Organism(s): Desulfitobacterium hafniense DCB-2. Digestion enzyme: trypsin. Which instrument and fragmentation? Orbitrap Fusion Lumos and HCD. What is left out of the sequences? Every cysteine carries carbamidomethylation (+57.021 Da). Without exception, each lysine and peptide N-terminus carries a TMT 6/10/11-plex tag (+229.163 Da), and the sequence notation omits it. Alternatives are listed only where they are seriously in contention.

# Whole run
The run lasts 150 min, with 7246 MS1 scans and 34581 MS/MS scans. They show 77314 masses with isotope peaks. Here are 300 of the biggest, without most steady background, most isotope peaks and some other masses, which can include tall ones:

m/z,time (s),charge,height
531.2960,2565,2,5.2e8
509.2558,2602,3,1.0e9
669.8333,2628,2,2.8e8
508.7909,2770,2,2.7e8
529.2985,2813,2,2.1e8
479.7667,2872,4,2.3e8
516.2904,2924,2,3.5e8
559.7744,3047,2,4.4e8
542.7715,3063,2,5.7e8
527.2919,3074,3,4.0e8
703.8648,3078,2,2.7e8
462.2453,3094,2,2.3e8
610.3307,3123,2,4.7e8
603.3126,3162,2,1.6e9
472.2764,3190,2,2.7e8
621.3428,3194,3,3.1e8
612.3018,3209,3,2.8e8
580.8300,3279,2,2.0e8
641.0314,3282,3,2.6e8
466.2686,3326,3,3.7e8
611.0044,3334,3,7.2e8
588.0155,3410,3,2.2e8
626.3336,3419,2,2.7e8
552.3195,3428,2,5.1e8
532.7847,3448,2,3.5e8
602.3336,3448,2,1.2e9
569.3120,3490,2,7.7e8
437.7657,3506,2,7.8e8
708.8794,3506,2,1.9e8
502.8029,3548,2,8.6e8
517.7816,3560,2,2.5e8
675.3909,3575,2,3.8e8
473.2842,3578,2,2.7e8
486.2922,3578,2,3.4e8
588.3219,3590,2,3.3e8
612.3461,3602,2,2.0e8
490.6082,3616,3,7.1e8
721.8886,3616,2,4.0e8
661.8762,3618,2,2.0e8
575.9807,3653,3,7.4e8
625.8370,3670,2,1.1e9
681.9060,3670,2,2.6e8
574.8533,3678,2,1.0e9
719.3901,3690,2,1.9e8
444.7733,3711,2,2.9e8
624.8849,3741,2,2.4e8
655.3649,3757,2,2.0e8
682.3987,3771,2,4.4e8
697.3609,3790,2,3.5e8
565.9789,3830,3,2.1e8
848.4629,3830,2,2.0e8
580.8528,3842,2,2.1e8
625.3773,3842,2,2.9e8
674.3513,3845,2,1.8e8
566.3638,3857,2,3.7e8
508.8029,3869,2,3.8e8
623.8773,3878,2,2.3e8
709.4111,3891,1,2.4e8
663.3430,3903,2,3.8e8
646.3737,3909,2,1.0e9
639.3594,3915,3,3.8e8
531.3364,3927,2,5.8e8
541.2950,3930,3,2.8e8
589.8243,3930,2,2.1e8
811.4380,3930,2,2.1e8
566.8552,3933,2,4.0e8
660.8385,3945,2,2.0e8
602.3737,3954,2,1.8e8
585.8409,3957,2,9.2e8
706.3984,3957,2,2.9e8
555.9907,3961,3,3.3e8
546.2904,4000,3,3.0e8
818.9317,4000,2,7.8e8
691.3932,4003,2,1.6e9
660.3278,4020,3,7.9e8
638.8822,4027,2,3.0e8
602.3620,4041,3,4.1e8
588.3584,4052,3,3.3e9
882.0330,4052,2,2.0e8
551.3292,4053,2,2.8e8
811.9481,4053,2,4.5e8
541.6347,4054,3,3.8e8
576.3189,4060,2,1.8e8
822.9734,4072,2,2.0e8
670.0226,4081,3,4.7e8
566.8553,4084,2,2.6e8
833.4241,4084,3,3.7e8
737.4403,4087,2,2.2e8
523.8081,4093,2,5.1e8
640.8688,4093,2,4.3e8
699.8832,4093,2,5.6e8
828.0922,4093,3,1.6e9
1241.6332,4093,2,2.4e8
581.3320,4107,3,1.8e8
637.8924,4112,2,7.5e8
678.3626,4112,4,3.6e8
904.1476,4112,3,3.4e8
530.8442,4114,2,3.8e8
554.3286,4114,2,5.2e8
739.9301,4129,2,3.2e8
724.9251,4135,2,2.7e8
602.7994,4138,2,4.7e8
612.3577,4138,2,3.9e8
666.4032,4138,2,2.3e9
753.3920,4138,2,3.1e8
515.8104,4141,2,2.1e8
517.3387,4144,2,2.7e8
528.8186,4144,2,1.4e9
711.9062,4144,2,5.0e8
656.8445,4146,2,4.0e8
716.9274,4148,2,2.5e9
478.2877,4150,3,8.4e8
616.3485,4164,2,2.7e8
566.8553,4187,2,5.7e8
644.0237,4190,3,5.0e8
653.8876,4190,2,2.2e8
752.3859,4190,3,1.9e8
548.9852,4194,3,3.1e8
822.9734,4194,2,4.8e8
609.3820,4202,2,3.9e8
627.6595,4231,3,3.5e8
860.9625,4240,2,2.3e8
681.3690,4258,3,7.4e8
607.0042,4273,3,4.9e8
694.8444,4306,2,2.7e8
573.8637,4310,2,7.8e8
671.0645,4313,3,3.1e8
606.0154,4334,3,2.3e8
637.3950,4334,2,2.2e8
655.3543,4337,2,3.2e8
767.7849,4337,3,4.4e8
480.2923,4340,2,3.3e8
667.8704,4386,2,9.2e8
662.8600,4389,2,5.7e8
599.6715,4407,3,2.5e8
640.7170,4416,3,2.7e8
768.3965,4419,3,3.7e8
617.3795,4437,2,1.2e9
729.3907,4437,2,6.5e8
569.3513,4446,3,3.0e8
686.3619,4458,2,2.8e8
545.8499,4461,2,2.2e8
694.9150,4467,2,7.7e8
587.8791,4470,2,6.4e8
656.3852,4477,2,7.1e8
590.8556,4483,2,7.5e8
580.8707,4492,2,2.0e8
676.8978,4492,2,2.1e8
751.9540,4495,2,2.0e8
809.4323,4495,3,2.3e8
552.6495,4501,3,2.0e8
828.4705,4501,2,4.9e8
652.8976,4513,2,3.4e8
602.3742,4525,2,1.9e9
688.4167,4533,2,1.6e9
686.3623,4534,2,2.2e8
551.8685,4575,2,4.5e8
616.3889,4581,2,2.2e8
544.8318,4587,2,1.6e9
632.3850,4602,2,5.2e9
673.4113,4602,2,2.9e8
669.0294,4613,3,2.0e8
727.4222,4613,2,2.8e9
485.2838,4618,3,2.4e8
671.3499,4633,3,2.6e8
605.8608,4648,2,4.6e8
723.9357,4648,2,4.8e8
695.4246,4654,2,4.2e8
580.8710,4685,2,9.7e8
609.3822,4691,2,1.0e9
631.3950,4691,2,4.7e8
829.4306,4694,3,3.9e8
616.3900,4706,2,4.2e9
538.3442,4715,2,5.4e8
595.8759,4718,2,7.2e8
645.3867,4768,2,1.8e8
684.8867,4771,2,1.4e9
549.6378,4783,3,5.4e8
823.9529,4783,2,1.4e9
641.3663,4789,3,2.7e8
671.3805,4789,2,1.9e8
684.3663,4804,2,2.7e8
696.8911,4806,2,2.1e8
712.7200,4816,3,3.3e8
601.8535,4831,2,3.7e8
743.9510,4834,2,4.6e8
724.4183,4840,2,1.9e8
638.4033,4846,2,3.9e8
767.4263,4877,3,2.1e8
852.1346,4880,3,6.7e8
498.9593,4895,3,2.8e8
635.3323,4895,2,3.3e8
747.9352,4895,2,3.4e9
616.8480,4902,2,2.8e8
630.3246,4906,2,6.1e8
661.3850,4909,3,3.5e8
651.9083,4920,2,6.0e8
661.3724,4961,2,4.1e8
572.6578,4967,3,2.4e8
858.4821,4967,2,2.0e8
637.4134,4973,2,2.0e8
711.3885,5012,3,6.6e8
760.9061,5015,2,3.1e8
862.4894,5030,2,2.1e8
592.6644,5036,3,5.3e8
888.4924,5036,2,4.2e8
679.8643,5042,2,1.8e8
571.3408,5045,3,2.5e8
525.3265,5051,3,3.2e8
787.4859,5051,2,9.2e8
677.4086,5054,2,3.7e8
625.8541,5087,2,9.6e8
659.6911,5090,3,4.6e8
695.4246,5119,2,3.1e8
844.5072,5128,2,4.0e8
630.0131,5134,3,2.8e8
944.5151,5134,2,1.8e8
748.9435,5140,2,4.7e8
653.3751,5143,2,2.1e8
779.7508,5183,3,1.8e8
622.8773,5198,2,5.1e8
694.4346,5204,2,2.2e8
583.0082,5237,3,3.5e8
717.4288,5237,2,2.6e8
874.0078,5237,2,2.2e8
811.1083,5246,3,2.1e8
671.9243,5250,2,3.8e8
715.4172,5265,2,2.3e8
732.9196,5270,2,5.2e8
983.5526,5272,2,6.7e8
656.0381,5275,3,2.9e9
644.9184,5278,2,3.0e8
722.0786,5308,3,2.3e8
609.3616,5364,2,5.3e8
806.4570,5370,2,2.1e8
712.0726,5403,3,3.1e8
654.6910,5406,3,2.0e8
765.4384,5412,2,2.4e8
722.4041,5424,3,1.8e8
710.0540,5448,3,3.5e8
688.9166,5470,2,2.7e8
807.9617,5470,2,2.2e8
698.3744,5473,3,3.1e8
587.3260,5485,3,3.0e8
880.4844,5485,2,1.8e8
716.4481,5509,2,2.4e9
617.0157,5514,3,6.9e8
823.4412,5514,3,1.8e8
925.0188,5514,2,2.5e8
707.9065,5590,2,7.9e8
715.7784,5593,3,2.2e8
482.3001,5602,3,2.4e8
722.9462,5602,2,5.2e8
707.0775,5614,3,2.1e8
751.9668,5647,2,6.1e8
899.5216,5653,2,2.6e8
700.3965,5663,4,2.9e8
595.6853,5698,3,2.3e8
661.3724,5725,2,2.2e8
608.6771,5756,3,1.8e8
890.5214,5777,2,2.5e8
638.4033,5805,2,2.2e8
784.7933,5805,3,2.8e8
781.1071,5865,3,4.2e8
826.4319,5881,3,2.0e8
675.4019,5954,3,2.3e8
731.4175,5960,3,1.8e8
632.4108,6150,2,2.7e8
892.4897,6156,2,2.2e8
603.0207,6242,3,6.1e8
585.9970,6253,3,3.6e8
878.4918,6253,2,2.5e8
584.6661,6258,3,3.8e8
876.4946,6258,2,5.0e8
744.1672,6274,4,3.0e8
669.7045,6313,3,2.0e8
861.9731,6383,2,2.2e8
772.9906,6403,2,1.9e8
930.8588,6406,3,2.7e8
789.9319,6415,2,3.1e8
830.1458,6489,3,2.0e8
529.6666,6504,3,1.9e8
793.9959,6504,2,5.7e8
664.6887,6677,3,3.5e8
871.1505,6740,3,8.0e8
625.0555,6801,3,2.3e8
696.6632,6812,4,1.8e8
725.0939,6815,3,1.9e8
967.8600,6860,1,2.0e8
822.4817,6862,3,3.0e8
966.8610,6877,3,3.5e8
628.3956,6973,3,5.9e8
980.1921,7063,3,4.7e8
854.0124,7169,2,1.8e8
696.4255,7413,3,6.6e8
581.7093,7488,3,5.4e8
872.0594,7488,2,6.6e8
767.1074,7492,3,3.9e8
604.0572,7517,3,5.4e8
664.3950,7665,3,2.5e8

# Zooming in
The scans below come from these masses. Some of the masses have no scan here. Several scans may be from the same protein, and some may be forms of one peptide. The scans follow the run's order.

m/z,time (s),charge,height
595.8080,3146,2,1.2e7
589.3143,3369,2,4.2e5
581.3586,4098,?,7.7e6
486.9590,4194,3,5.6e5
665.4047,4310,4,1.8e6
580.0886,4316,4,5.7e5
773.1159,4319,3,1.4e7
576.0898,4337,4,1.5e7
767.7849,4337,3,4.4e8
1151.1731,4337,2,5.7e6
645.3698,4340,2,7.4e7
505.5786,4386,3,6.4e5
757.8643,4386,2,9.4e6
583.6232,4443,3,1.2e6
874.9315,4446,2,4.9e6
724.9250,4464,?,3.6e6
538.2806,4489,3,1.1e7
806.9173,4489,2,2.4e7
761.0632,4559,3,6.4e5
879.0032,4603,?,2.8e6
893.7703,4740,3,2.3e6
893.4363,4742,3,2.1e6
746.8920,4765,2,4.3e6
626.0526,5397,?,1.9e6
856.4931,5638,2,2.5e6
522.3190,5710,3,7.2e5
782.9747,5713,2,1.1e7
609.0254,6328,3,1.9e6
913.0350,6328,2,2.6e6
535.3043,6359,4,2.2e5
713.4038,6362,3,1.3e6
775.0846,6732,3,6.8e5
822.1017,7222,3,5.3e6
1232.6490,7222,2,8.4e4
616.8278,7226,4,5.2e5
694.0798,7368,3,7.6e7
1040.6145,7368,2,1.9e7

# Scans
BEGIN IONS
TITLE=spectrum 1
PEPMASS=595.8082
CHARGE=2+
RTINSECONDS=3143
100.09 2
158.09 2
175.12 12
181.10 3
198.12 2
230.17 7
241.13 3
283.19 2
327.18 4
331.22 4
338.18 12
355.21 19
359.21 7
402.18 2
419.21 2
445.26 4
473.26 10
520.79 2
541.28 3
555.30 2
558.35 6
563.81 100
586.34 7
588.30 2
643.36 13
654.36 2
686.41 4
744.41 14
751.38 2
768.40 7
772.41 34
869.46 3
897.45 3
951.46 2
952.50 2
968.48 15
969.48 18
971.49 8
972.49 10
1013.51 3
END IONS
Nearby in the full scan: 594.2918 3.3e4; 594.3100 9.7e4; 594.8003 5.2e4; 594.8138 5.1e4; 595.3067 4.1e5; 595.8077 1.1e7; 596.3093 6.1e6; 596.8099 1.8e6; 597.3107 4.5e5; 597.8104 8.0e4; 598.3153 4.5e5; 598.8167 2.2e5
Proposed peptide: ENLGEPM[Oxidation]R
Estimated confidence: 99%
Protein: UDP-N-acetylglucosamine 2-epimerase (non-hydrolyzing) (Dhaf_4822, B8FZ65)
Interpreted peaks:
- precursor-64^2+, 563.81
- b5, 772.41
- y3-64, 355.21
- a5, 744.41
- b4, 643.36
- y1, 175.12
- b2, 473.26
- intact tag, 230.17
- y7-64, 768.40
- b1, 359.21
- b3, 586.34
- a3, 558.35
- a1, 331.22
- a2, 445.26
- y5-64, 541.28
- b6, 869.46
- y1-17, 158.09
- y6-64, 654.36
- y3, 419.21
- b7-64, 952.50
- y3-17, 402.18

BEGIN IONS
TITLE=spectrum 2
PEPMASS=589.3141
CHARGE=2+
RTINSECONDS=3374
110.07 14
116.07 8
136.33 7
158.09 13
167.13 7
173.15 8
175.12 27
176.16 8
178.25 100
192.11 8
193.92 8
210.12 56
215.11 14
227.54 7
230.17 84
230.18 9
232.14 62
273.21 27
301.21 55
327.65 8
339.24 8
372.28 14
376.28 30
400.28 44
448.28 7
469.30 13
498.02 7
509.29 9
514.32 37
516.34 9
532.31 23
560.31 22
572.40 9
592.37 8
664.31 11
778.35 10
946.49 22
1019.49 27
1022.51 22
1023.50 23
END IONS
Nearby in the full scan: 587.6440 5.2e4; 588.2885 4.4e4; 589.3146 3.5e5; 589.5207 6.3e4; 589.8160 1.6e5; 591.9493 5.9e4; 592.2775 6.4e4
Proposed peptide: AVNPYGDGR
Estimated confidence: 99%
Protein: UDP-N-acetylglucosamine 2-epimerase (non-hydrolyzing) (Dhaf_4822, B8FZ65)
Interpreted peaks:
- intact tag, 230.17
- y2, 232.14
- b1, 301.21
- b2, 400.28
- b3, 514.32
- y1, 175.12
- a1, 273.21
- b7, 946.49
- a2, 372.28
- y2-17, 215.11
- y1-17, 158.09
- y6, 664.31
- y7, 778.35

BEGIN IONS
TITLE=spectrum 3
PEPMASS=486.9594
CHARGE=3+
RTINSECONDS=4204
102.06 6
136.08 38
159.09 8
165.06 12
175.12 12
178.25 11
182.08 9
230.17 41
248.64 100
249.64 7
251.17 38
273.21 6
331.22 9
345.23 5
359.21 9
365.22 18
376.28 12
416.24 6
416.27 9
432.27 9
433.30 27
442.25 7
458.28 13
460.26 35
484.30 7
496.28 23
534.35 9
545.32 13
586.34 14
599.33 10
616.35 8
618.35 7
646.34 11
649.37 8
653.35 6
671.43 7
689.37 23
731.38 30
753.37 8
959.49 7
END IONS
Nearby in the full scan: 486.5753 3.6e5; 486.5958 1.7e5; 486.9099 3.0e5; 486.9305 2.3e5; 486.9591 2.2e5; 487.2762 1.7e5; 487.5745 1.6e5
Proposed peptide: unidentified

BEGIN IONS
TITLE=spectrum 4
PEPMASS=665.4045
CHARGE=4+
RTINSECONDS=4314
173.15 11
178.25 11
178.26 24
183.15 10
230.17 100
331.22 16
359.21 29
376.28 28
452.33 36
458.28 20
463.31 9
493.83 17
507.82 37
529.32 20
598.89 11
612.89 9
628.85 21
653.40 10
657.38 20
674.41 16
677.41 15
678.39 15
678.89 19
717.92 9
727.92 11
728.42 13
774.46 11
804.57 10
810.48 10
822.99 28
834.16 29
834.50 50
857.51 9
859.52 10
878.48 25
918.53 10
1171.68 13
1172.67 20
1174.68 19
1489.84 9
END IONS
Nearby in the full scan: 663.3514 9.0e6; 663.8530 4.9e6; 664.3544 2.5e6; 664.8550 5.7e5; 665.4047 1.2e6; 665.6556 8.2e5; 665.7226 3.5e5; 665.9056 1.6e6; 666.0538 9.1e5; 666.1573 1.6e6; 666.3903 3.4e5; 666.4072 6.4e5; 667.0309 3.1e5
Proposed peptide: EVAQKPIETGEDVAKK
Estimated confidence: 99%
Protein: Uncharacterized protein (Dhaf_1039, B8FZM5)
Interpreted peaks:
- intact tag, 230.17
- b5^2+, 507.82
- y4^2+, 452.33
- b1, 359.21
- y1, 376.28
- y11^2+, 822.99
- b12^2+, 878.48
- b2, 458.28
- b4, 657.38
- b3, 529.32
- a1, 331.22
- b8^2+, 677.41
- y10^2+, 774.46
- y3, 804.57
- y8^2+, 653.40
- y9^2+, 717.92
- b7^2+, 612.89

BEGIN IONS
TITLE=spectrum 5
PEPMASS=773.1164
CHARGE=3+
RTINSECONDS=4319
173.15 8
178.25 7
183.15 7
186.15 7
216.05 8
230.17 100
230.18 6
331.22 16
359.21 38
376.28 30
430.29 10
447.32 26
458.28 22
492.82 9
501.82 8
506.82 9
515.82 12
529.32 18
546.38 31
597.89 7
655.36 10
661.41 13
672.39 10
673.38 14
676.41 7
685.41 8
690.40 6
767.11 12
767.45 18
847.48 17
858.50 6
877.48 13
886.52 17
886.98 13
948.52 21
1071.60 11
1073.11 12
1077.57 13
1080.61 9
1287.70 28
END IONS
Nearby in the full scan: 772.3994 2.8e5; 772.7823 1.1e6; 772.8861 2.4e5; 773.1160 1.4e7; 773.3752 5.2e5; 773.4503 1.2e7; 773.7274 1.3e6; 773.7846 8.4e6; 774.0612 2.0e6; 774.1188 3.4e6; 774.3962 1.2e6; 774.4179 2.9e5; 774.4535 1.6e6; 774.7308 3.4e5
Proposed peptide: no confident match

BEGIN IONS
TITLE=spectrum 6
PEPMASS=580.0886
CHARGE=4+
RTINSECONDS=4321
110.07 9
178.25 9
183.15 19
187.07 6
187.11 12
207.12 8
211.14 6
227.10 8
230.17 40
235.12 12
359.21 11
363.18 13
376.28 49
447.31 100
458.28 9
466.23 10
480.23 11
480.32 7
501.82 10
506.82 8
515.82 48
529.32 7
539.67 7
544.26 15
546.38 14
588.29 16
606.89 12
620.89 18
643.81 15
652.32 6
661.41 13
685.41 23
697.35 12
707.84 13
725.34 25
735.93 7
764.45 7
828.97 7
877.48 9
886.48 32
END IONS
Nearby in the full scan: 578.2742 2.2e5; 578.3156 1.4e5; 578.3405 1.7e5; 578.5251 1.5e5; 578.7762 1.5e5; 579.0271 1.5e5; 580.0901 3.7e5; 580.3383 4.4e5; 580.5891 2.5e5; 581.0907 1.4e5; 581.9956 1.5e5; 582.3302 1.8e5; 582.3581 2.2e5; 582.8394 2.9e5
Proposed peptide: EVAQKP[Oxidation]IETGEDVAK
Estimated confidence: 40%
Other possibilities: none of these, 60%
Protein: Uncharacterized protein (Dhaf_1039, B8FZM5), if the peptide is right
Interpreted peaks:
- y2, 447.31
- y1, 376.28
- intact tag, 230.17
- b12^2+, 886.48
- b8^2+, 685.41
- b7^2+, 620.89
- y3, 546.38
- y4, 661.41
- b1, 359.21
- b2, 458.28
- b12-18^2+, 877.48
- b9^2+, 735.93
- b10^2+, 764.45
- b3, 529.32
- b11^2+, 828.97
- int. GE, 187.07

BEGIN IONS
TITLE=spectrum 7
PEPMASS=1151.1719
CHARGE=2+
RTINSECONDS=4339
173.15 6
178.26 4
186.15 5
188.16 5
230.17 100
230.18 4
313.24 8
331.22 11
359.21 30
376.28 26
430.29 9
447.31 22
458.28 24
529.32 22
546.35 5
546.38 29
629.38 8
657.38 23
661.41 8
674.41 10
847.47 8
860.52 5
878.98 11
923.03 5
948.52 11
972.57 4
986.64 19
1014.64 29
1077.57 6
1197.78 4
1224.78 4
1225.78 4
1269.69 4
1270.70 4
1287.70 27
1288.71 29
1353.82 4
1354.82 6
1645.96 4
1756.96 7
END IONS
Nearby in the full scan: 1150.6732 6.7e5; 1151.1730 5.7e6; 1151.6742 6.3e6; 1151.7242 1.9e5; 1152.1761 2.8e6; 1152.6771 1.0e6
Against scan 4, this peptide measures about 357.26 Da lighter. Recurring here: scan 4's b1, b2, b3, b4 and y1. Shifted by that mass: that scan's y3 to 447.31 (y2 here).
Proposed peptide: EVAQKPIETGEDVAK
Estimated confidence: 99%
Protein: Uncharacterized protein (Dhaf_1039, B8FZM5)
Interpreted peaks:
- intact tag, 230.17
- b1, 359.21
- b5, 1014.64
- y10 isotope, 1288.71
- y3, 546.38
- y10, 1287.70
- y1, 376.28
- b2, 458.28
- b4, 657.38
- y2, 447.31
- b3, 529.32
- a5, 986.64
- y7, 948.52
- a1, 331.22
- a2, 430.29
- y6, 847.47
- y4, 661.41
- a4, 629.38
- y8, 1077.57
- b8 isotope, 1354.82
- y10-18 isotope, 1270.70
- b7 isotope, 1225.78
- b7, 1224.78
- y10-18, 1269.69
- b8, 1353.82

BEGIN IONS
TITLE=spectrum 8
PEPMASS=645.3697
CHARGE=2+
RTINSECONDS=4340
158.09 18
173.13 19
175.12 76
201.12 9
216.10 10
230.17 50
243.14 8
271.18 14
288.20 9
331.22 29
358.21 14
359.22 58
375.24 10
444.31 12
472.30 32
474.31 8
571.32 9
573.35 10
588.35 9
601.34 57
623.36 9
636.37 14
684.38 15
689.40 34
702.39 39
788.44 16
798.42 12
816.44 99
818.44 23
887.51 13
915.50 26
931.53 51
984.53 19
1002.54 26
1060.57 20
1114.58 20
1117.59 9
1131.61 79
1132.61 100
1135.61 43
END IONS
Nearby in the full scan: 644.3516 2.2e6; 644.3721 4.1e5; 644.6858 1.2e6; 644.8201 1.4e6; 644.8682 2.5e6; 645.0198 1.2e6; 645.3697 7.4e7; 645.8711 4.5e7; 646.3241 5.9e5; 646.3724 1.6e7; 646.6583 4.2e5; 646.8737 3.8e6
Proposed peptide: EIETNVSLR
Estimated confidence: 99%
Protein: Large ribosomal subunit assembly factor BipA (bipA, B8FWE0)
Interpreted peaks:
- b5, 816.44
- y1, 175.12
- b1, 359.22
- b3, 601.34
- y8, 931.53
- intact tag, 230.17
- b4, 702.39
- y6, 689.40
- b2, 472.30
- a1, 331.22
- b6, 915.50
- b7, 1002.54
- y7, 818.44
- b7-18, 984.53
- int. SL-28, 173.13
- y1-17, 158.09
- a5, 788.44
- b4-18, 684.38
- y2-17, 271.18
- precursor-18^2+, 636.37
- y3-17, 358.21
- a6, 887.51
- b5-18, 798.42
- a2, 444.31
- int. TN, 216.10
- y3, 375.24
- a3, 573.35
- y2, 288.20
- y5-17, 571.32
- int. SL, 201.12
- y5, 588.35
- int. IE, 243.14
- y4, 474.31

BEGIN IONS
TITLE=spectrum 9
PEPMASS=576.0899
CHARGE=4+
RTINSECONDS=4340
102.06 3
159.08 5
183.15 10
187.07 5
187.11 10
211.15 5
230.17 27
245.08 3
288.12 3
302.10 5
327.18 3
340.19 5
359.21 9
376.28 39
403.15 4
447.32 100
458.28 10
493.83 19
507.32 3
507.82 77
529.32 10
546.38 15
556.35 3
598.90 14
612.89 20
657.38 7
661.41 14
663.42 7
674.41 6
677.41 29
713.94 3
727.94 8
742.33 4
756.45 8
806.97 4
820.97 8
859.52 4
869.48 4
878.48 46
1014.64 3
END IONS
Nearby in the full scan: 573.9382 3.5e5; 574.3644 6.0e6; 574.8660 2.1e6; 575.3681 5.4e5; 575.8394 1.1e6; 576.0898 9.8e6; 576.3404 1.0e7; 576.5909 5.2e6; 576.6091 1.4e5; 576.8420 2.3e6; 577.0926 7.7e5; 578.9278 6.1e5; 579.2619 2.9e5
The same neutral mass as scan 7, in a different charge state and at about the same time. Shared peaks include scan 7's b2, b3, b4, b5, y1, y2, y3 and y4.
Proposed peptide: EVAQKPIETGEDVAK
Estimated confidence: 99%
Protein: Uncharacterized protein (Dhaf_1039, B8FZM5)
Interpreted peaks:
- y2, 447.32
- b5^2+, 507.82
- b12^2+, 878.48
- y1, 376.28
- b8^2+, 677.41
- intact tag, 230.17
- b7^2+, 612.89
- y3, 546.38
- y4, 661.41
- b3, 529.32
- b2, 458.28
- int. PI-28, 183.15
- b1, 359.21
- b10^2+, 756.45
- b9^2+, 727.94
- b11^2+, 820.97
- b4, 657.38
- int. GE, 187.07
- int. GED, 302.10
- int. PIE, 340.19
- int. TG, 159.08
- int. PI, 211.15
- int. TGED, 403.15
- b12-18^2+, 869.48
- b6^2+, 556.35
- imm(E), 102.06
- b5, 1014.64
- int. ED, 245.08
- int. ETG, 288.12

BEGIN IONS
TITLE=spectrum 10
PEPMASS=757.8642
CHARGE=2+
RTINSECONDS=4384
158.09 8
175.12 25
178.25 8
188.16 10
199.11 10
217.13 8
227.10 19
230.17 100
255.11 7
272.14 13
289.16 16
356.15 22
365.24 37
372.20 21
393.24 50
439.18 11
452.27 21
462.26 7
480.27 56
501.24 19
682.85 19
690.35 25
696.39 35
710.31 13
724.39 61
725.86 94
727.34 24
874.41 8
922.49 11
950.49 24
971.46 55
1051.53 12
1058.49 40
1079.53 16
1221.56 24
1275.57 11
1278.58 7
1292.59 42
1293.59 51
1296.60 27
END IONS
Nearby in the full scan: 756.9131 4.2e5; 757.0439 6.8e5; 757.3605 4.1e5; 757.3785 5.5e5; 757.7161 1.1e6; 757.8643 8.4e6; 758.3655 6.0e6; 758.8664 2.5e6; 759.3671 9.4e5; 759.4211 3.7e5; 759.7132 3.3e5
Proposed peptide: YSPFPEEM[Oxidation]NR
Estimated confidence: 99%
Protein: UDP-N-acetylglucosamine 2-epimerase (non-hydrolyzing) (Dhaf_4822, B8FZ65)
Interpreted peaks:
- intact tag, 230.17
- precursor-64^2+, 725.86
- b4, 724.39
- b2, 480.27
- y8-64, 971.46
- b1, 393.24
- y9-64, 1058.49
- a1, 365.24
- a4, 696.39
- y1, 175.12
- b6, 950.49
- y6-64, 727.34
- int. PEE, 356.15
- y3-64, 372.20
- a2, 452.27
- y4-64, 501.24
- y2, 289.16
- b7, 1079.53
- y2-17, 272.14
- a7, 1051.53
- a6, 922.49
- y1-17, 158.09
- y7-64, 874.41
- b2-18, 462.26

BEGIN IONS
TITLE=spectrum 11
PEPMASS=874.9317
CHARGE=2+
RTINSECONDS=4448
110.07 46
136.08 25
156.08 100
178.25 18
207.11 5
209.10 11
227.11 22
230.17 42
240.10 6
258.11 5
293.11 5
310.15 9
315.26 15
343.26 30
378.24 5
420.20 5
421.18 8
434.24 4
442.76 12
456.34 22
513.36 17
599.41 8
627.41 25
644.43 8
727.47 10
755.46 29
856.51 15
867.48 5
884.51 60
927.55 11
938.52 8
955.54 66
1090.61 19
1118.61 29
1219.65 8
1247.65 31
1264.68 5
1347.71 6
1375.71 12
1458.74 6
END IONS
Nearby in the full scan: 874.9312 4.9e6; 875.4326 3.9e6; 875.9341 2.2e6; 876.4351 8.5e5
Proposed peptide: LLGNQEAYEQM[Oxidation]AH
Estimated confidence: 99%
Protein: UDP-N-acetylglucosamine 2-epimerase (non-hydrolyzing) (Dhaf_4822, B8FZ65)
Interpreted peaks:
- y1, 156.08
- b7, 955.54
- b6, 884.51
- imm(H), 110.07
- intact tag, 230.17
- b9, 1247.65
- b1, 343.26
- b8, 1118.61
- b5, 755.46
- imm(Y), 136.08
- b4, 627.41
- y2, 227.11
- b2, 456.34
- a8, 1090.61
- b3, 513.36
- a1, 315.26
- a6, 856.51
- b10, 1375.71
- a7, 927.55
- y2-18, 209.10
- a5, 727.47
- y3-64, 310.15
- a4, 599.41
- a9, 1219.65
- b7-17, 938.52
- int. QE-18, 240.10
- b11-64, 1458.74
- a10, 1347.71
- int. QE, 258.11
- int. YE, 293.11
- b6-17, 867.48

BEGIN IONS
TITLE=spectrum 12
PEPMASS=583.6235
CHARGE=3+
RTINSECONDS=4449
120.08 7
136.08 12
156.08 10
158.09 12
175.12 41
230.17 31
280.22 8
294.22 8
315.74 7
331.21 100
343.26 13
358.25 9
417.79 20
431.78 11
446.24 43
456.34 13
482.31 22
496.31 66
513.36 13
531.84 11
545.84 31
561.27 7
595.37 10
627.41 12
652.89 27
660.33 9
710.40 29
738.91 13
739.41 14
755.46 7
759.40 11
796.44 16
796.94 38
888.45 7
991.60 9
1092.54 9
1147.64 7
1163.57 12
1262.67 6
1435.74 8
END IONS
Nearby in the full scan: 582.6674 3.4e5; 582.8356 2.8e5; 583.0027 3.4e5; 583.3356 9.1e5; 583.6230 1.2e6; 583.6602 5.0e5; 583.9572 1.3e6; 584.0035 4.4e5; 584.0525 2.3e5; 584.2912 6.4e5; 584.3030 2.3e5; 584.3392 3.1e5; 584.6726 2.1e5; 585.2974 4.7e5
The same neutral mass as scan 11, at another charge and at about the same time. The peaks in common include that scan's b1, b2, b3, b4, b5 and y1.
Proposed peptide: LLGNQEAYEQM[Oxidation]AH
Estimated confidence: 80%
Other possibilities: none of these, 20%
Protein: UDP-N-acetylglucosamine 2-epimerase (non-hydrolyzing) (Dhaf_4822, B8FZ65), if the peptide is right
Interpreted peaks:
- intact tag, 230.17
- b1, 343.26
- b2, 456.34
- b3, 513.36
- b4, 627.41
- imm(Y), 136.08
- y1, 156.08
- b5, 755.46

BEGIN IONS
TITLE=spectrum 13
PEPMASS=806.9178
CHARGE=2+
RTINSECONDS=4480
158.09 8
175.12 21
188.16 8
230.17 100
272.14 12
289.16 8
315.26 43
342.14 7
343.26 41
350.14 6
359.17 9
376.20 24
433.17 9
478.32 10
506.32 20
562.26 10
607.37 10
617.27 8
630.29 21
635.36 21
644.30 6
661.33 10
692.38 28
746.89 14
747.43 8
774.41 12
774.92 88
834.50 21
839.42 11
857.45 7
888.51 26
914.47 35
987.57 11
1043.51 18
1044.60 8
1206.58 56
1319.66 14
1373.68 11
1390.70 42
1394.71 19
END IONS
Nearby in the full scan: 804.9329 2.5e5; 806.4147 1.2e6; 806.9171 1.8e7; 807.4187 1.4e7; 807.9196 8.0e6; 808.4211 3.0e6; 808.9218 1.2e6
Proposed peptide: IYEGM[Oxidation]IVGESNR
Estimated confidence: 99%
Protein: Large ribosomal subunit assembly factor BipA (bipA, B8FWE0)
Interpreted peaks:
- intact tag, 230.17
- precursor-64^2+, 774.92
- y11-64, 1206.58
- a1, 315.26
- b1, 343.26
- y9-64, 914.47
- b4, 692.38
- b6-64, 888.51
- y3, 376.20
- b3, 635.36
- y1, 175.12
- b2, 506.32
- y10-64, 1043.51
- y7, 774.41
- y2-17, 272.14
- b5, 839.42
- b7-64, 987.57
- y5, 562.26
- a2, 478.32
- a3, 607.37
- y6, 661.33
- y3-17, 359.17
- y1-17, 158.09
- y2, 289.16
- b8-64, 1044.60
- y8-64, 857.45
- int. YEG, 350.14
- y6-17, 644.30

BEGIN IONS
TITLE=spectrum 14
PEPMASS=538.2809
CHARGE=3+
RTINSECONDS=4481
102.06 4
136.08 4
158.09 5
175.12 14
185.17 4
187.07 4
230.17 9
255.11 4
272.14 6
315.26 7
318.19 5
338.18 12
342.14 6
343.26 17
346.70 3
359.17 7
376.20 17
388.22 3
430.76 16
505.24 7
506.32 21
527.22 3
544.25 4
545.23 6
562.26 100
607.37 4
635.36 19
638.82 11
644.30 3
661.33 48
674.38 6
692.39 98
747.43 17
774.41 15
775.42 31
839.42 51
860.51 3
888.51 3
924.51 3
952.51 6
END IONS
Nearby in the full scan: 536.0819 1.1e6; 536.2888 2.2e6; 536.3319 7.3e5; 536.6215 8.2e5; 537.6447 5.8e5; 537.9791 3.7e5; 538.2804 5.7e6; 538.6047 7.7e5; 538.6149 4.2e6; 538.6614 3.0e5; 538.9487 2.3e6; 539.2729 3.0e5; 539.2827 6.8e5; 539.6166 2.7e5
The same neutral mass as scan 13, in a different charge state and at about the same time. The peaks in common include scan 13's b3, b4, b5, y1, y3, y5, y6 and y7.
Proposed peptide: IYEGM[Oxidation]IVGESNR
Estimated confidence: 99%
Protein: Large ribosomal subunit assembly factor BipA (bipA, B8FWE0)
Interpreted peaks:
- y5, 562.26
- b4, 692.39
- b5, 839.42
- y6, 661.33
- b5-64, 775.42
- b2, 506.32
- b3, 635.36
- y3, 376.20
- b1, 343.26
- y7, 774.41
- y1, 175.12
- intact tag, 230.17
- y4, 505.24
- a1, 315.26
- y3-17, 359.17
- y2-17, 272.14
- y5-17, 545.23
- b6, 952.51
- b4-18, 674.38
- y1-17, 158.09
- a3, 607.37
- int. EG, 187.07
- imm(Y), 136.08
- imm(E), 102.06
- y5-18, 544.25
- b6-64, 888.51
- a6, 924.51
- y6-17, 644.30

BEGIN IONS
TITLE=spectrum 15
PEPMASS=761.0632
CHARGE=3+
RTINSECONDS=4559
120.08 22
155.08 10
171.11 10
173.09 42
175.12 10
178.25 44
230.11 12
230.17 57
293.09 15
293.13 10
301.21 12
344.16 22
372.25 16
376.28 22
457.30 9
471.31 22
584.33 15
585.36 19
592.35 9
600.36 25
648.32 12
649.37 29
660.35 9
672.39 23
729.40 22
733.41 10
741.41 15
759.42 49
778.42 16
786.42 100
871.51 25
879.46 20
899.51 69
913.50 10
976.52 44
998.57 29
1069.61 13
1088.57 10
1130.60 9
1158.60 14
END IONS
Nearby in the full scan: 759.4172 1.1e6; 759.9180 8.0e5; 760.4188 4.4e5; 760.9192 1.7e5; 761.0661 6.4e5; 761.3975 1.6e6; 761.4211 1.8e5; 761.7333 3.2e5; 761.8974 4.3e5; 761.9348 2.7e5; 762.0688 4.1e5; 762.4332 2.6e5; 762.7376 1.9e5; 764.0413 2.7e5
Proposed peptide: LNQSSPGSSAFPTEGSEK
Estimated confidence: 99%
Protein: Nitrate reductase (Dhaf_0550, B8FUX1)
Interpreted peaks:
- intact tag, 230.17
- b5, 759.42
- y7, 976.52
- y4, 649.37
- b4, 672.39
- imm(F), 120.08
- y1, 376.28
- y6, 879.46
- b3, 585.36
- y5, 778.42
- b5-18, 741.41
- b10, 1158.60
- b7, 913.50
- y3, 592.35
- a10, 1130.60
- b2, 457.30

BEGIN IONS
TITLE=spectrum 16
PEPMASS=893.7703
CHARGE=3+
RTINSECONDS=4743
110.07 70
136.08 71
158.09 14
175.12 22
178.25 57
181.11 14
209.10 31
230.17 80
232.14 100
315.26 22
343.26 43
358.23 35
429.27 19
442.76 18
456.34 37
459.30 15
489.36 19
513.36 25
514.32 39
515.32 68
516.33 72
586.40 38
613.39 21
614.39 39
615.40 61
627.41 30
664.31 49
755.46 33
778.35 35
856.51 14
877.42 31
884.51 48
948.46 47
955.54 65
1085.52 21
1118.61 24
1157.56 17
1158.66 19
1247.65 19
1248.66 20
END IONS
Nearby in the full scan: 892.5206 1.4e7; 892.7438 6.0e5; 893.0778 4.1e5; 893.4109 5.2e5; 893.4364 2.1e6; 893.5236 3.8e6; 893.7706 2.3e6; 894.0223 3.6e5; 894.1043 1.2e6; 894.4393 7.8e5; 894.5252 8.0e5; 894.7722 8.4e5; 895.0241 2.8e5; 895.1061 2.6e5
Proposed peptide: LLGNQEAYEQM[Oxidation]AHAVNPYGDGR with an M+1 precursor
Estimated confidence: 98%
Protein: UDP-N-acetylglucosamine 2-epimerase (non-hydrolyzing) (Dhaf_4822, B8FZ65)
Interpreted peaks:
- y2, 232.14
- intact tag, 230.17
- imm(Y), 136.08
- imm(H), 110.07
- b7, 955.54
- y6, 664.31
- b6, 884.51
- y9, 948.46
- b1, 343.26
- b2, 456.34
- y7, 778.35
- b5, 755.46
- int. AH, 209.10
- y8, 877.42
- b4, 627.41
- b3, 513.36
- b8, 1118.61
- a1, 315.26
- y1, 175.12
- y10, 1085.52
- b9 isotope, 1248.66
- b9, 1247.65
- b19-18^2+, 1157.56
- y1-17, 158.09
- int. AH-28, 181.11
- a6, 856.51

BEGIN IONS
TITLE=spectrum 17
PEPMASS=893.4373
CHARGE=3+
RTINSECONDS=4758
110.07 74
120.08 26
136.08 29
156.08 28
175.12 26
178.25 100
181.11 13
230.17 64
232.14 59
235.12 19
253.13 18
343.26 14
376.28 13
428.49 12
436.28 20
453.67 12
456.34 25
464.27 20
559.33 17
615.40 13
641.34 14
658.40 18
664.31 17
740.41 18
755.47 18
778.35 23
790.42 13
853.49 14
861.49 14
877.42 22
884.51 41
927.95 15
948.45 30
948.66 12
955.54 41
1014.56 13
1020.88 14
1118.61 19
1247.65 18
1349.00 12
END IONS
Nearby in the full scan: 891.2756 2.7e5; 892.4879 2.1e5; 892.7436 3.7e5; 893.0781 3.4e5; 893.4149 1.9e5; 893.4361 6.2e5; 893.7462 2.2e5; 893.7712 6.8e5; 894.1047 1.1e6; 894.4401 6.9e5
Compared with scan 11, this peptide measures about 929.44 Da heavier. Recurring here: scan 11's b1, b2, b5, b6, b7, b8 and b9.
Proposed peptide: LLGNQEAYEQM[Oxidation]AHAVNPYGDGR
Estimated confidence: 99%
Protein: UDP-N-acetylglucosamine 2-epimerase (non-hydrolyzing) (Dhaf_4822, B8FZ65)
Interpreted peaks:
- imm(H), 110.07
- intact tag, 230.17
- y2, 232.14
- b7, 955.54
- b6, 884.51
- y9, 948.45
- imm(Y), 136.08
- y1, 175.12
- b2, 456.34
- y7, 778.35
- y8, 877.42
- b8, 1118.61
- b9, 1247.65
- b5, 755.47
- y6, 664.31
- b1, 343.26

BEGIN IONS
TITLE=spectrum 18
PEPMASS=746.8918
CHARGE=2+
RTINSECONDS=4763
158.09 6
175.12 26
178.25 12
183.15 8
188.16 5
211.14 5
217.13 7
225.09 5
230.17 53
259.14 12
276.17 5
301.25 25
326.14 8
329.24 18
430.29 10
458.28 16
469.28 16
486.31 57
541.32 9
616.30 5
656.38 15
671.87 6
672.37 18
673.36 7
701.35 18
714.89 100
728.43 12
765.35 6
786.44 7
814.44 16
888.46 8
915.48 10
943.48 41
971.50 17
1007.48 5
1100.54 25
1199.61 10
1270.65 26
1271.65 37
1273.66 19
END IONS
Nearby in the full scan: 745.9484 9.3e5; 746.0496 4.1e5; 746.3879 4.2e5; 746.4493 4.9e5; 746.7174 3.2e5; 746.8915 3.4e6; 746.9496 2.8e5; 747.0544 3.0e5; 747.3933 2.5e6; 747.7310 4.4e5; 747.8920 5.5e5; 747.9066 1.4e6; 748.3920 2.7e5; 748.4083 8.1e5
Proposed peptide: VEM[Oxidation]CLEPLTR
Estimated confidence: 99%
Protein: ATP phosphoribosyltransferase regulatory subunit (hisZ, B8FP16)
Interpreted peaks:
- precursor-64^2+, 714.89
- y4, 486.31
- intact tag, 230.17
- b6-64, 943.48
- y1, 175.12
- a1, 301.25
- y9-64, 1100.54
- b4-64, 701.35
- b1, 329.24
- y8-64, 971.50
- y4-17, 469.28
- b5-64, 814.44
- b2, 458.28
- y6, 728.43
- y2-17, 259.14
- a2, 430.29
- b8-18, 1199.61
- b3-64, 541.32
- y7, 888.46
- b4, 765.35
- y1-17, 158.09
- b6, 1007.48
- y2, 276.17

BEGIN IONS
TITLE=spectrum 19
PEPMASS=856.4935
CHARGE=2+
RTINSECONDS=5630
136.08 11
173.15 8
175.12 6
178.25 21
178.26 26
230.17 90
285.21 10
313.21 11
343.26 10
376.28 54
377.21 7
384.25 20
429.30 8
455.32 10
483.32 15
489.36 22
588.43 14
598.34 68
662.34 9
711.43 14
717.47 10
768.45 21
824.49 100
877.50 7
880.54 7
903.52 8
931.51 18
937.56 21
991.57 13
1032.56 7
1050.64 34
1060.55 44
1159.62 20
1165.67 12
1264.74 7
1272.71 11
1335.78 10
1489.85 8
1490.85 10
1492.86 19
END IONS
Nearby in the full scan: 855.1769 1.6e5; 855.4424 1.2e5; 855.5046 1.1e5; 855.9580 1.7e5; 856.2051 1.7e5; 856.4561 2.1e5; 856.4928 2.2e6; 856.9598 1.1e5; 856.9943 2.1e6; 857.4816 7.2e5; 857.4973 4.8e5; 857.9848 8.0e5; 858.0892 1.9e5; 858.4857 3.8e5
Proposed peptide: M[Oxidation]AVDLGYEVIK
Estimated confidence: 99%
Protein: Uncharacterized protein (Dhaf_1039, B8FZM5)
Interpreted peaks:
- precursor-64^2+, 824.49
- intact tag, 230.17
- b4-64, 598.34
- y1, 376.28
- b8-64, 1060.55
- y7, 1050.64
- y2, 489.36
- b6-64, 768.45
- y6, 937.56
- b2-64, 384.25
- b9-64, 1159.62
- b7-64, 931.51
- b3-64, 483.32
- y3, 588.43
- b5-64, 711.43
- y8, 1165.67
- imm(Y), 136.08
- b10-64, 1272.71
- y4, 717.47
- y10, 1335.78
- b4, 662.34
- y9, 1264.74
- b1, 377.21
- y5, 880.54

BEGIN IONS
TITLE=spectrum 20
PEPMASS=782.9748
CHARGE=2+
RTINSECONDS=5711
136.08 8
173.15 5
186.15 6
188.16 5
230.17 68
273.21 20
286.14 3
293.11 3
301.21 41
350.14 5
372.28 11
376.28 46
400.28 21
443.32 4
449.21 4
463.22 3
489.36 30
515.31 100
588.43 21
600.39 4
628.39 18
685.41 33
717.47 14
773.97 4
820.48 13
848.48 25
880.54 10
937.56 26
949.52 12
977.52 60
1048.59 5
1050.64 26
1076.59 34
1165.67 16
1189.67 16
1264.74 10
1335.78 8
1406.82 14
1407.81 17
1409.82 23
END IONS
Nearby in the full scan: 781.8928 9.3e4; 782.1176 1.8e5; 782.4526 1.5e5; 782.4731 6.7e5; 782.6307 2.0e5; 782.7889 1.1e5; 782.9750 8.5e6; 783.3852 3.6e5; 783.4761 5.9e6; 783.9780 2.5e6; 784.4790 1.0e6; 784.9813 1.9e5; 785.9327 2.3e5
Relative to scan 19, this peptide measures about 147.04 Da lighter. Recurring here: scan 19's y2, y3, y4, y5, y6, y7, y8 and y9. Shifted by that mass: that scan's b4 to 515.31 (b3 here).
Proposed peptide: AVDLGYEVIK
Estimated confidence: 99%
Protein: Uncharacterized protein (Dhaf_1039, B8FZM5)
Interpreted peaks:
- b3, 515.31
- intact tag, 230.17
- b7, 977.52
- y1, 376.28
- b1, 301.21
- b8, 1076.59
- b5, 685.41
- y2, 489.36
- y7, 1050.64
- y6, 937.56
- b6, 848.48
- y3, 588.43
- b2, 400.28
- a1, 273.21
- b4, 628.39
- y8, 1165.67
- b9, 1189.67
- y4, 717.47
- a6, 820.48
- a7, 949.52
- a2, 372.28
- y5, 880.54
- y9, 1264.74
- imm(Y), 136.08
- a8, 1048.59
- int. GYE, 350.14
- int. DLGY, 449.21
- a4, 600.39
- precursor-18^2+, 773.97
- int. YE, 293.11
- int. LGYE, 463.22
- int. DLG, 286.14

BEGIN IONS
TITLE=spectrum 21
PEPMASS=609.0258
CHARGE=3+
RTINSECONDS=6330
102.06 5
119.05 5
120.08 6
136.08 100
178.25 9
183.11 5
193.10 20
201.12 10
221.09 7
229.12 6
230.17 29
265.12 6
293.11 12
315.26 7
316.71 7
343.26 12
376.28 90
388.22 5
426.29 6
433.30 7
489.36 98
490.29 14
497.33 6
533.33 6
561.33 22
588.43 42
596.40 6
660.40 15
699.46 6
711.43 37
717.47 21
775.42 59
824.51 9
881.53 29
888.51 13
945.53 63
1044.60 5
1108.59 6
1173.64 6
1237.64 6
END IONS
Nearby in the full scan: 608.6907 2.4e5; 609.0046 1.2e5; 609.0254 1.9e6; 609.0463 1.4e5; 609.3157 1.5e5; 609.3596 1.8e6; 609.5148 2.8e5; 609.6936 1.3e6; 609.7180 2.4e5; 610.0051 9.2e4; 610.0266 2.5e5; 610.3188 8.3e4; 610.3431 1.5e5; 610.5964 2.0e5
Compared with scan 19, this peptide measures about 113.08 Da heavier. Recurring here: that scan's y1, y2, y3 and y4. Shifted by that mass: that scan's b1 to 490.29 (b2 here), b4 to 775.42 (b5 here).
Proposed peptide: LM[Oxidation]AVDLGYEVIK
Estimated confidence: 99%
Protein: Uncharacterized protein (Dhaf_1039, B8FZM5)
Interpreted peaks:
- imm(Y), 136.08
- y2, 489.36
- y1, 376.28
- b7, 945.53
- b5, 775.42
- y3, 588.43
- b5-64, 711.43
- b7-64, 881.53
- intact tag, 230.17
- b3, 561.33
- y4, 717.47
- int. GY-28, 193.10
- b4, 660.40
- b2, 490.29
- b6, 888.51
- int. YE, 293.11
- b1, 343.26
- int. DL-28, 201.12
- b6-64, 824.51
- int. GY, 221.09
- a1, 315.26
- int. YE-28, 265.12
- y4-18, 699.46
- b9-64, 1173.64
- b8, 1108.59
- b9, 1237.64
- b3-64, 497.33
- a3, 533.33
- b2-64, 426.29
- int. DL, 229.12
- b4-64, 596.40
- imm(E), 102.06
- b8-64, 1044.60

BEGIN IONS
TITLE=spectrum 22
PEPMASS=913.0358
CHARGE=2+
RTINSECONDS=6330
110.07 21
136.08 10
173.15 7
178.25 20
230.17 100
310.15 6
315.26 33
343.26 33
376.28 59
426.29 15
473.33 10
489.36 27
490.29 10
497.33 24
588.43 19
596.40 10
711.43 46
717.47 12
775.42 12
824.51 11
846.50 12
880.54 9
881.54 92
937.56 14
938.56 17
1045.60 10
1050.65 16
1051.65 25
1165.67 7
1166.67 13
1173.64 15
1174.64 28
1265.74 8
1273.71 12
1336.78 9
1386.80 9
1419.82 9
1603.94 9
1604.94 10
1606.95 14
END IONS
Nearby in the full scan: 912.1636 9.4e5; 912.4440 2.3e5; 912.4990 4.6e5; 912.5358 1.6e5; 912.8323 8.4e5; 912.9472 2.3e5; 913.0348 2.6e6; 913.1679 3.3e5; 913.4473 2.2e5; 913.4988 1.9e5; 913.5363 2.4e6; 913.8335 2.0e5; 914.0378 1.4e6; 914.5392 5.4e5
Same neutral mass as scan 21, at another charge and at about the same time. Shared peaks include that scan's b1, b2, b5, y1, y2, y3 and y4.
Proposed peptide: LM[Oxidation]AVDLGYEVIK
Estimated confidence: 99%
Protein: Uncharacterized protein (Dhaf_1039, B8FZM5)
Interpreted peaks:
- intact tag, 230.17
- b7-64, 881.54
- y1, 376.28
- b5-64, 711.43
- a1, 315.26
- b1, 343.26
- y2, 489.36
- b3-64, 497.33
- y3, 588.43
- y7, 1050.65
- b9-64, 1173.64
- b2-64, 426.29
- y6, 937.56
- b5, 775.42
- y4, 717.47
- b6-64, 824.51
- imm(Y), 136.08
- b4-64, 596.40
- b2, 490.29
- y5, 880.54
- y8, 1165.67

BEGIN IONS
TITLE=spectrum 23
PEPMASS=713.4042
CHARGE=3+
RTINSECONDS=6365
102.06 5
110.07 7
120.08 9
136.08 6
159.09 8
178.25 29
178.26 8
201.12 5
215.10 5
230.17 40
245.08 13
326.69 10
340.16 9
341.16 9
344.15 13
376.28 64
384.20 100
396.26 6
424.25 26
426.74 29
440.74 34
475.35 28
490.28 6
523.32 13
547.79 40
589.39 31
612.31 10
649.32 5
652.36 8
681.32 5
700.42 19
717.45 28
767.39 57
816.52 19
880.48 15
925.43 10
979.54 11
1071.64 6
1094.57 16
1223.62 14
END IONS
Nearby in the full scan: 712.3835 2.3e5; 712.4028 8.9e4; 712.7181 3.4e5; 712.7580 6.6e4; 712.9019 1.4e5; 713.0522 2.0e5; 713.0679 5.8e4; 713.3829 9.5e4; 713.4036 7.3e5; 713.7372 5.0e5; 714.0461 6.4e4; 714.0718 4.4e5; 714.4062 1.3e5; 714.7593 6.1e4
Proposed peptide: GHVEDIVDEVVQNVK
Estimated confidence: 99%
Protein: Phage shock protein C, PspC (Dhaf_1319, B8G257)
Interpreted peaks:
- b5^2+, 384.20
- y1, 376.28
- b5, 767.39
- b8^2+, 547.79
- intact tag, 230.17
- b6^2+, 440.74
- y3, 589.39
- y2, 475.35
- y4, 717.45
- b2, 424.25
- y5, 816.52
- y4-17, 700.42
- b8, 1094.57
- b6, 880.48
- b9, 1223.62
- int. ED, 245.08
- b3, 523.32
- int. VED, 344.15
- b7, 979.54
- b4^2+, 326.69
- b9^2+, 612.31
- b4, 652.36
- imm(H), 110.07
- a2, 396.26
- b7^2+, 490.28
- imm(E), 102.06
- int. VD, 215.10

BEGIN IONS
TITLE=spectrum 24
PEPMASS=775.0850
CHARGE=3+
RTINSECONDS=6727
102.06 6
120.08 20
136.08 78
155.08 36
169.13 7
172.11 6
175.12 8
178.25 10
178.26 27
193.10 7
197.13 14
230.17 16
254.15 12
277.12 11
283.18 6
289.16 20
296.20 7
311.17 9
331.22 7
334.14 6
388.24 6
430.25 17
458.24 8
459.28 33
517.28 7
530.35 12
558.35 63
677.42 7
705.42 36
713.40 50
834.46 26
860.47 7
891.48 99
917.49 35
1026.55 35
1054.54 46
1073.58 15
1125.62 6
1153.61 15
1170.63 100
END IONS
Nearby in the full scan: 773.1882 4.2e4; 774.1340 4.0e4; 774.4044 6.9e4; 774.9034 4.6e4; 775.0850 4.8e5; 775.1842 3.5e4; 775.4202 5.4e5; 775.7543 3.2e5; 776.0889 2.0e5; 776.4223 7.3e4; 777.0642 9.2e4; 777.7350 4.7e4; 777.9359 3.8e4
Proposed peptide: TGAVFEGYVPGVGFPVVEGGR
Estimated confidence: 99%
Protein: ATP phosphoribosyltransferase regulatory subunit (hisZ, B8FP16)
Interpreted peaks:
- y12, 1170.63
- b7, 891.48
- imm(Y), 136.08
- b4, 558.35
- y7, 713.40
- b8, 1054.54
- b5, 705.42
- int. PG, 155.08
- a8, 1026.55
- y9, 917.49
- b3, 459.28
- b6, 834.46
- imm(F), 120.08
- y3, 289.16
- intact tag, 230.17
- y11, 1073.58
- b9, 1153.61
- int. VP, 197.13
- a4, 530.35
- int. VPG, 254.15
- int. FE, 277.12
- int. PGVG, 311.17
- int. PGVGF, 458.24
- y1, 175.12
- a5, 677.42
- y8, 860.47
- int. VP-28, 169.13
- int. PVV, 296.20
- y5, 517.28
- b1, 331.22
- imm(E), 102.06
- b2, 388.24
- int. FEG, 334.14
- a9, 1125.62

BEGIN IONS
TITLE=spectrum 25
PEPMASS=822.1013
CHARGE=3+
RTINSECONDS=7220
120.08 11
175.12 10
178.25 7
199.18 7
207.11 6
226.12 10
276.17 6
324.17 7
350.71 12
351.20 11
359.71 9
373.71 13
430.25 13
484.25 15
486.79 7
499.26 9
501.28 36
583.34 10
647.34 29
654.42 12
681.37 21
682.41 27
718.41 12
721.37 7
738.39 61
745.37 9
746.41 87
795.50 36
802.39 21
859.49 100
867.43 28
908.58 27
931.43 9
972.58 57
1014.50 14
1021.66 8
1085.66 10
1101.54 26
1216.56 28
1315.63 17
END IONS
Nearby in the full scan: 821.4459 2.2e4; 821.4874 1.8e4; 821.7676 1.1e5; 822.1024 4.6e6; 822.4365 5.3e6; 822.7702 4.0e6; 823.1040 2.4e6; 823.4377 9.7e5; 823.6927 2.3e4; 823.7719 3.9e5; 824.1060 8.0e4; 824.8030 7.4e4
Proposed peptide: M[Oxidation]VNGVLLIVDSFEGPM[Oxidation]PQTR
Estimated confidence: 99%
Protein: Large ribosomal subunit assembly factor BipA (bipA, B8FWE0)
Interpreted peaks:
- b6, 859.49
- b5, 746.41
- y7-64, 738.39
- b7, 972.58
- b6-64, 795.50
- y4, 501.28
- b4, 647.34
- y8-64, 867.43
- y11-64, 1216.56
- b7-64, 908.58
- b5-64, 682.41
- y10-64, 1101.54
- y7, 802.39
- y6-64, 681.37
- y12-64, 1315.63
- y4-17, 484.25
- y9-64, 1014.50
- a5, 718.41
- imm(F), 120.08
- b4-64, 583.34
- int. PQ, 226.12
- y1, 175.12
- b8, 1085.66
- y6, 745.37
- y8, 931.43
- b8-64, 1021.66
- y2, 276.17

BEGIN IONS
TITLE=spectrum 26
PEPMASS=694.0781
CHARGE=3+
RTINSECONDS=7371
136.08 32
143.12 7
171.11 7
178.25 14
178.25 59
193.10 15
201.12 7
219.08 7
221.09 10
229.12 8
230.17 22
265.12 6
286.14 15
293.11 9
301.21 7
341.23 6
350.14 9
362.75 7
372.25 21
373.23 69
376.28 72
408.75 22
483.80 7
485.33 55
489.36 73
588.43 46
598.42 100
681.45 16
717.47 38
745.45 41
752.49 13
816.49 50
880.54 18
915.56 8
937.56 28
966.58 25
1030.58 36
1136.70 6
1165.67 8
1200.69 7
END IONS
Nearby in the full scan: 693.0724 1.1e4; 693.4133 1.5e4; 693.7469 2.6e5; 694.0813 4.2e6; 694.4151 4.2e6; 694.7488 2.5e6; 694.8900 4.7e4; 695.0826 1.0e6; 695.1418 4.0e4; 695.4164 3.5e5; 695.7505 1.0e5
Compared with scan 22, this peptide measures about 255.16 Da heavier. Recurring here: scan 22's y1, y2, y3, y4, y5, y6 and y8. Shifted by that mass: that scan's b1 to 598.42 (b4 here), b2 to 745.45 (b5 here), b5 to 1030.58 (b8 here).
Proposed peptide: AALLM[Oxidation]AVDLGYEVIK
Estimated confidence: 99%
Protein: Uncharacterized protein (Dhaf_1039, B8FZM5)
Interpreted peaks:
- b4, 598.42
- y2, 489.36
- y1, 376.28
- b3, 485.33
- b6, 816.49
- y3, 588.43
- b5, 745.45
- y4, 717.47
- b8, 1030.58
- imm(Y), 136.08
- y6, 937.56
- b8-64, 966.58
- intact tag, 230.17
- b2, 372.25
- y5, 880.54
- b5-64, 681.45
- int. GY-28, 193.10
- int. AVD, 286.14
- b6-64, 752.49
- int. GY, 221.09
- int. GYE, 350.14
- int. YE, 293.11
- b7, 915.56
- y8, 1165.67
- int. DL, 229.12
- int. AV, 171.11
- int. M[Oxidation]A, 219.08
- b10, 1200.69
- int. AV-28, 143.12
- int. DL-28, 201.12
- b1, 301.21
- int. YE-28, 265.12
- b10-64, 1136.70

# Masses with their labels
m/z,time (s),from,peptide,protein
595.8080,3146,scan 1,ENLGEPM[Oxidation]R,UDP-N-acetylglucosamine 2-epimerase (non-hydrolyzing) (B8FZ65)
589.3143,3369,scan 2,AVNPYGDGR,UDP-N-acetylglucosamine 2-epimerase (non-hydrolyzing) (B8FZ65)
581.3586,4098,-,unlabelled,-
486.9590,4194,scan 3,unlabelled,-
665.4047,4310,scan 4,EVAQKPIETGEDVAKK,Uncharacterized protein (B8FZM5)
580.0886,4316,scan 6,EVAQKP[Oxidation]IETGEDVAK (only a guess),"Uncharacterized protein (B8FZM5), if the peptide is right"
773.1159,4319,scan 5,unlabelled,-
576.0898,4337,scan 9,EVAQKPIETGEDVAK,Uncharacterized protein (B8FZM5)
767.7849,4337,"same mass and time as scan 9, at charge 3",EVAQKPIETGEDVAK,Uncharacterized protein (B8FZM5)
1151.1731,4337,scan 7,EVAQKPIETGEDVAK,Uncharacterized protein (B8FZM5)
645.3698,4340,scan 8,EIETNVSLR,bipA
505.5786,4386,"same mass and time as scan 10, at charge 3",YSPFPEEM[Oxidation]NR,UDP-N-acetylglucosamine 2-epimerase (non-hydrolyzing) (B8FZ65)
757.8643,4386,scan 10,YSPFPEEM[Oxidation]NR,UDP-N-acetylglucosamine 2-epimerase (non-hydrolyzing) (B8FZ65)
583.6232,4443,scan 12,LLGNQEAYEQM[Oxidation]AH (uncertain),"UDP-N-acetylglucosamine 2-epimerase (non-hydrolyzing) (B8FZ65), if the peptide is right"
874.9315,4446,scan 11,LLGNQEAYEQM[Oxidation]AH,UDP-N-acetylglucosamine 2-epimerase (non-hydrolyzing) (B8FZ65)
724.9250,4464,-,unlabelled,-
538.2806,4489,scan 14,IYEGM[Oxidation]IVGESNR,bipA
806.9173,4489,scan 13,IYEGM[Oxidation]IVGESNR,bipA
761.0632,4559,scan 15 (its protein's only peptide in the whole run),LNQSSPGSSAFPTEGSEK,Nitrate reductase (B8FUX1) (rests on one peptide)
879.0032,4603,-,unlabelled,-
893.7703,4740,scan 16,LLGNQEAYEQM[Oxidation]AHAVNPYGDGR with an M+1 precursor,UDP-N-acetylglucosamine 2-epimerase (non-hydrolyzing) (B8FZ65)
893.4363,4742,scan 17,LLGNQEAYEQM[Oxidation]AHAVNPYGDGR,UDP-N-acetylglucosamine 2-epimerase (non-hydrolyzing) (B8FZ65)
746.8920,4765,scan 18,VEM[Oxidation]CLEPLTR,hisZ
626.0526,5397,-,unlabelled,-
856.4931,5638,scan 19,M[Oxidation]AVDLGYEVIK,Uncharacterized protein (B8FZM5)
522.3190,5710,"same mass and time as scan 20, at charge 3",AVDLGYEVIK,Uncharacterized protein (B8FZM5)
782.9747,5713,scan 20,AVDLGYEVIK,Uncharacterized protein (B8FZM5)
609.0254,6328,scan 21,LM[Oxidation]AVDLGYEVIK,Uncharacterized protein (B8FZM5)
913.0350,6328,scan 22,LM[Oxidation]AVDLGYEVIK,Uncharacterized protein (B8FZM5)
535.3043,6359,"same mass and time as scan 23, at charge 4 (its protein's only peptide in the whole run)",GHVEDIVDEVVQNVK,"Phage shock protein C, PspC (B8G257) (rests on one peptide)"
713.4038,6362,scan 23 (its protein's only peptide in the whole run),GHVEDIVDEVVQNVK,"Phage shock protein C, PspC (B8G257) (rests on one peptide)"
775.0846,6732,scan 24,TGAVFEGYVPGVGFPVVEGGR,hisZ
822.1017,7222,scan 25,M[Oxidation]VNGVLLIVDSFEGPM[Oxidation]PQTR,bipA
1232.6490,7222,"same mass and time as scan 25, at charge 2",M[Oxidation]VNGVLLIVDSFEGPM[Oxidation]PQTR,bipA
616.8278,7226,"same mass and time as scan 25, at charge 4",M[Oxidation]VNGVLLIVDSFEGPM[Oxidation]PQTR,bipA
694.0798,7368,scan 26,AALLM[Oxidation]AVDLGYEVIK,Uncharacterized protein (B8FZM5)
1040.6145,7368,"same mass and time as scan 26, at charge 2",AALLM[Oxidation]AVDLGYEVIK,Uncharacterized protein (B8FZM5)

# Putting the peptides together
- Scans 1, 2, 10, 11, 16 and 17: 5 peptides of UDP-N-acetylglucosamine 2-epimerase (non-hydrolyzing) (Dhaf_4822, B8FZ65). These scans cover residues 128-137, 215-222 and 338-359 of its 374 residues. Scan 12 may belong here too.
- Scans 4, 7, 9, 19, 20, 21, 22 and 26: 6 peptides of Uncharacterized protein (Dhaf_1039, B8FZM5). These scans cover residues 21-51 of its 92 residues. Scan 6 may belong here too.
- Scans 8, 13, 14 and 25: 3 peptides of Large ribosomal subunit assembly factor BipA (bipA, B8FWE0). These scans cover residues 92-111, 339-347 and 518-529 of its 610 residues.
- Scans 18 and 24: 2 peptides of ATP phosphoribosyltransferase regulatory subunit (hisZ, B8FP16). These scans cover residues 273-293 and 355-364 of its 383 residues.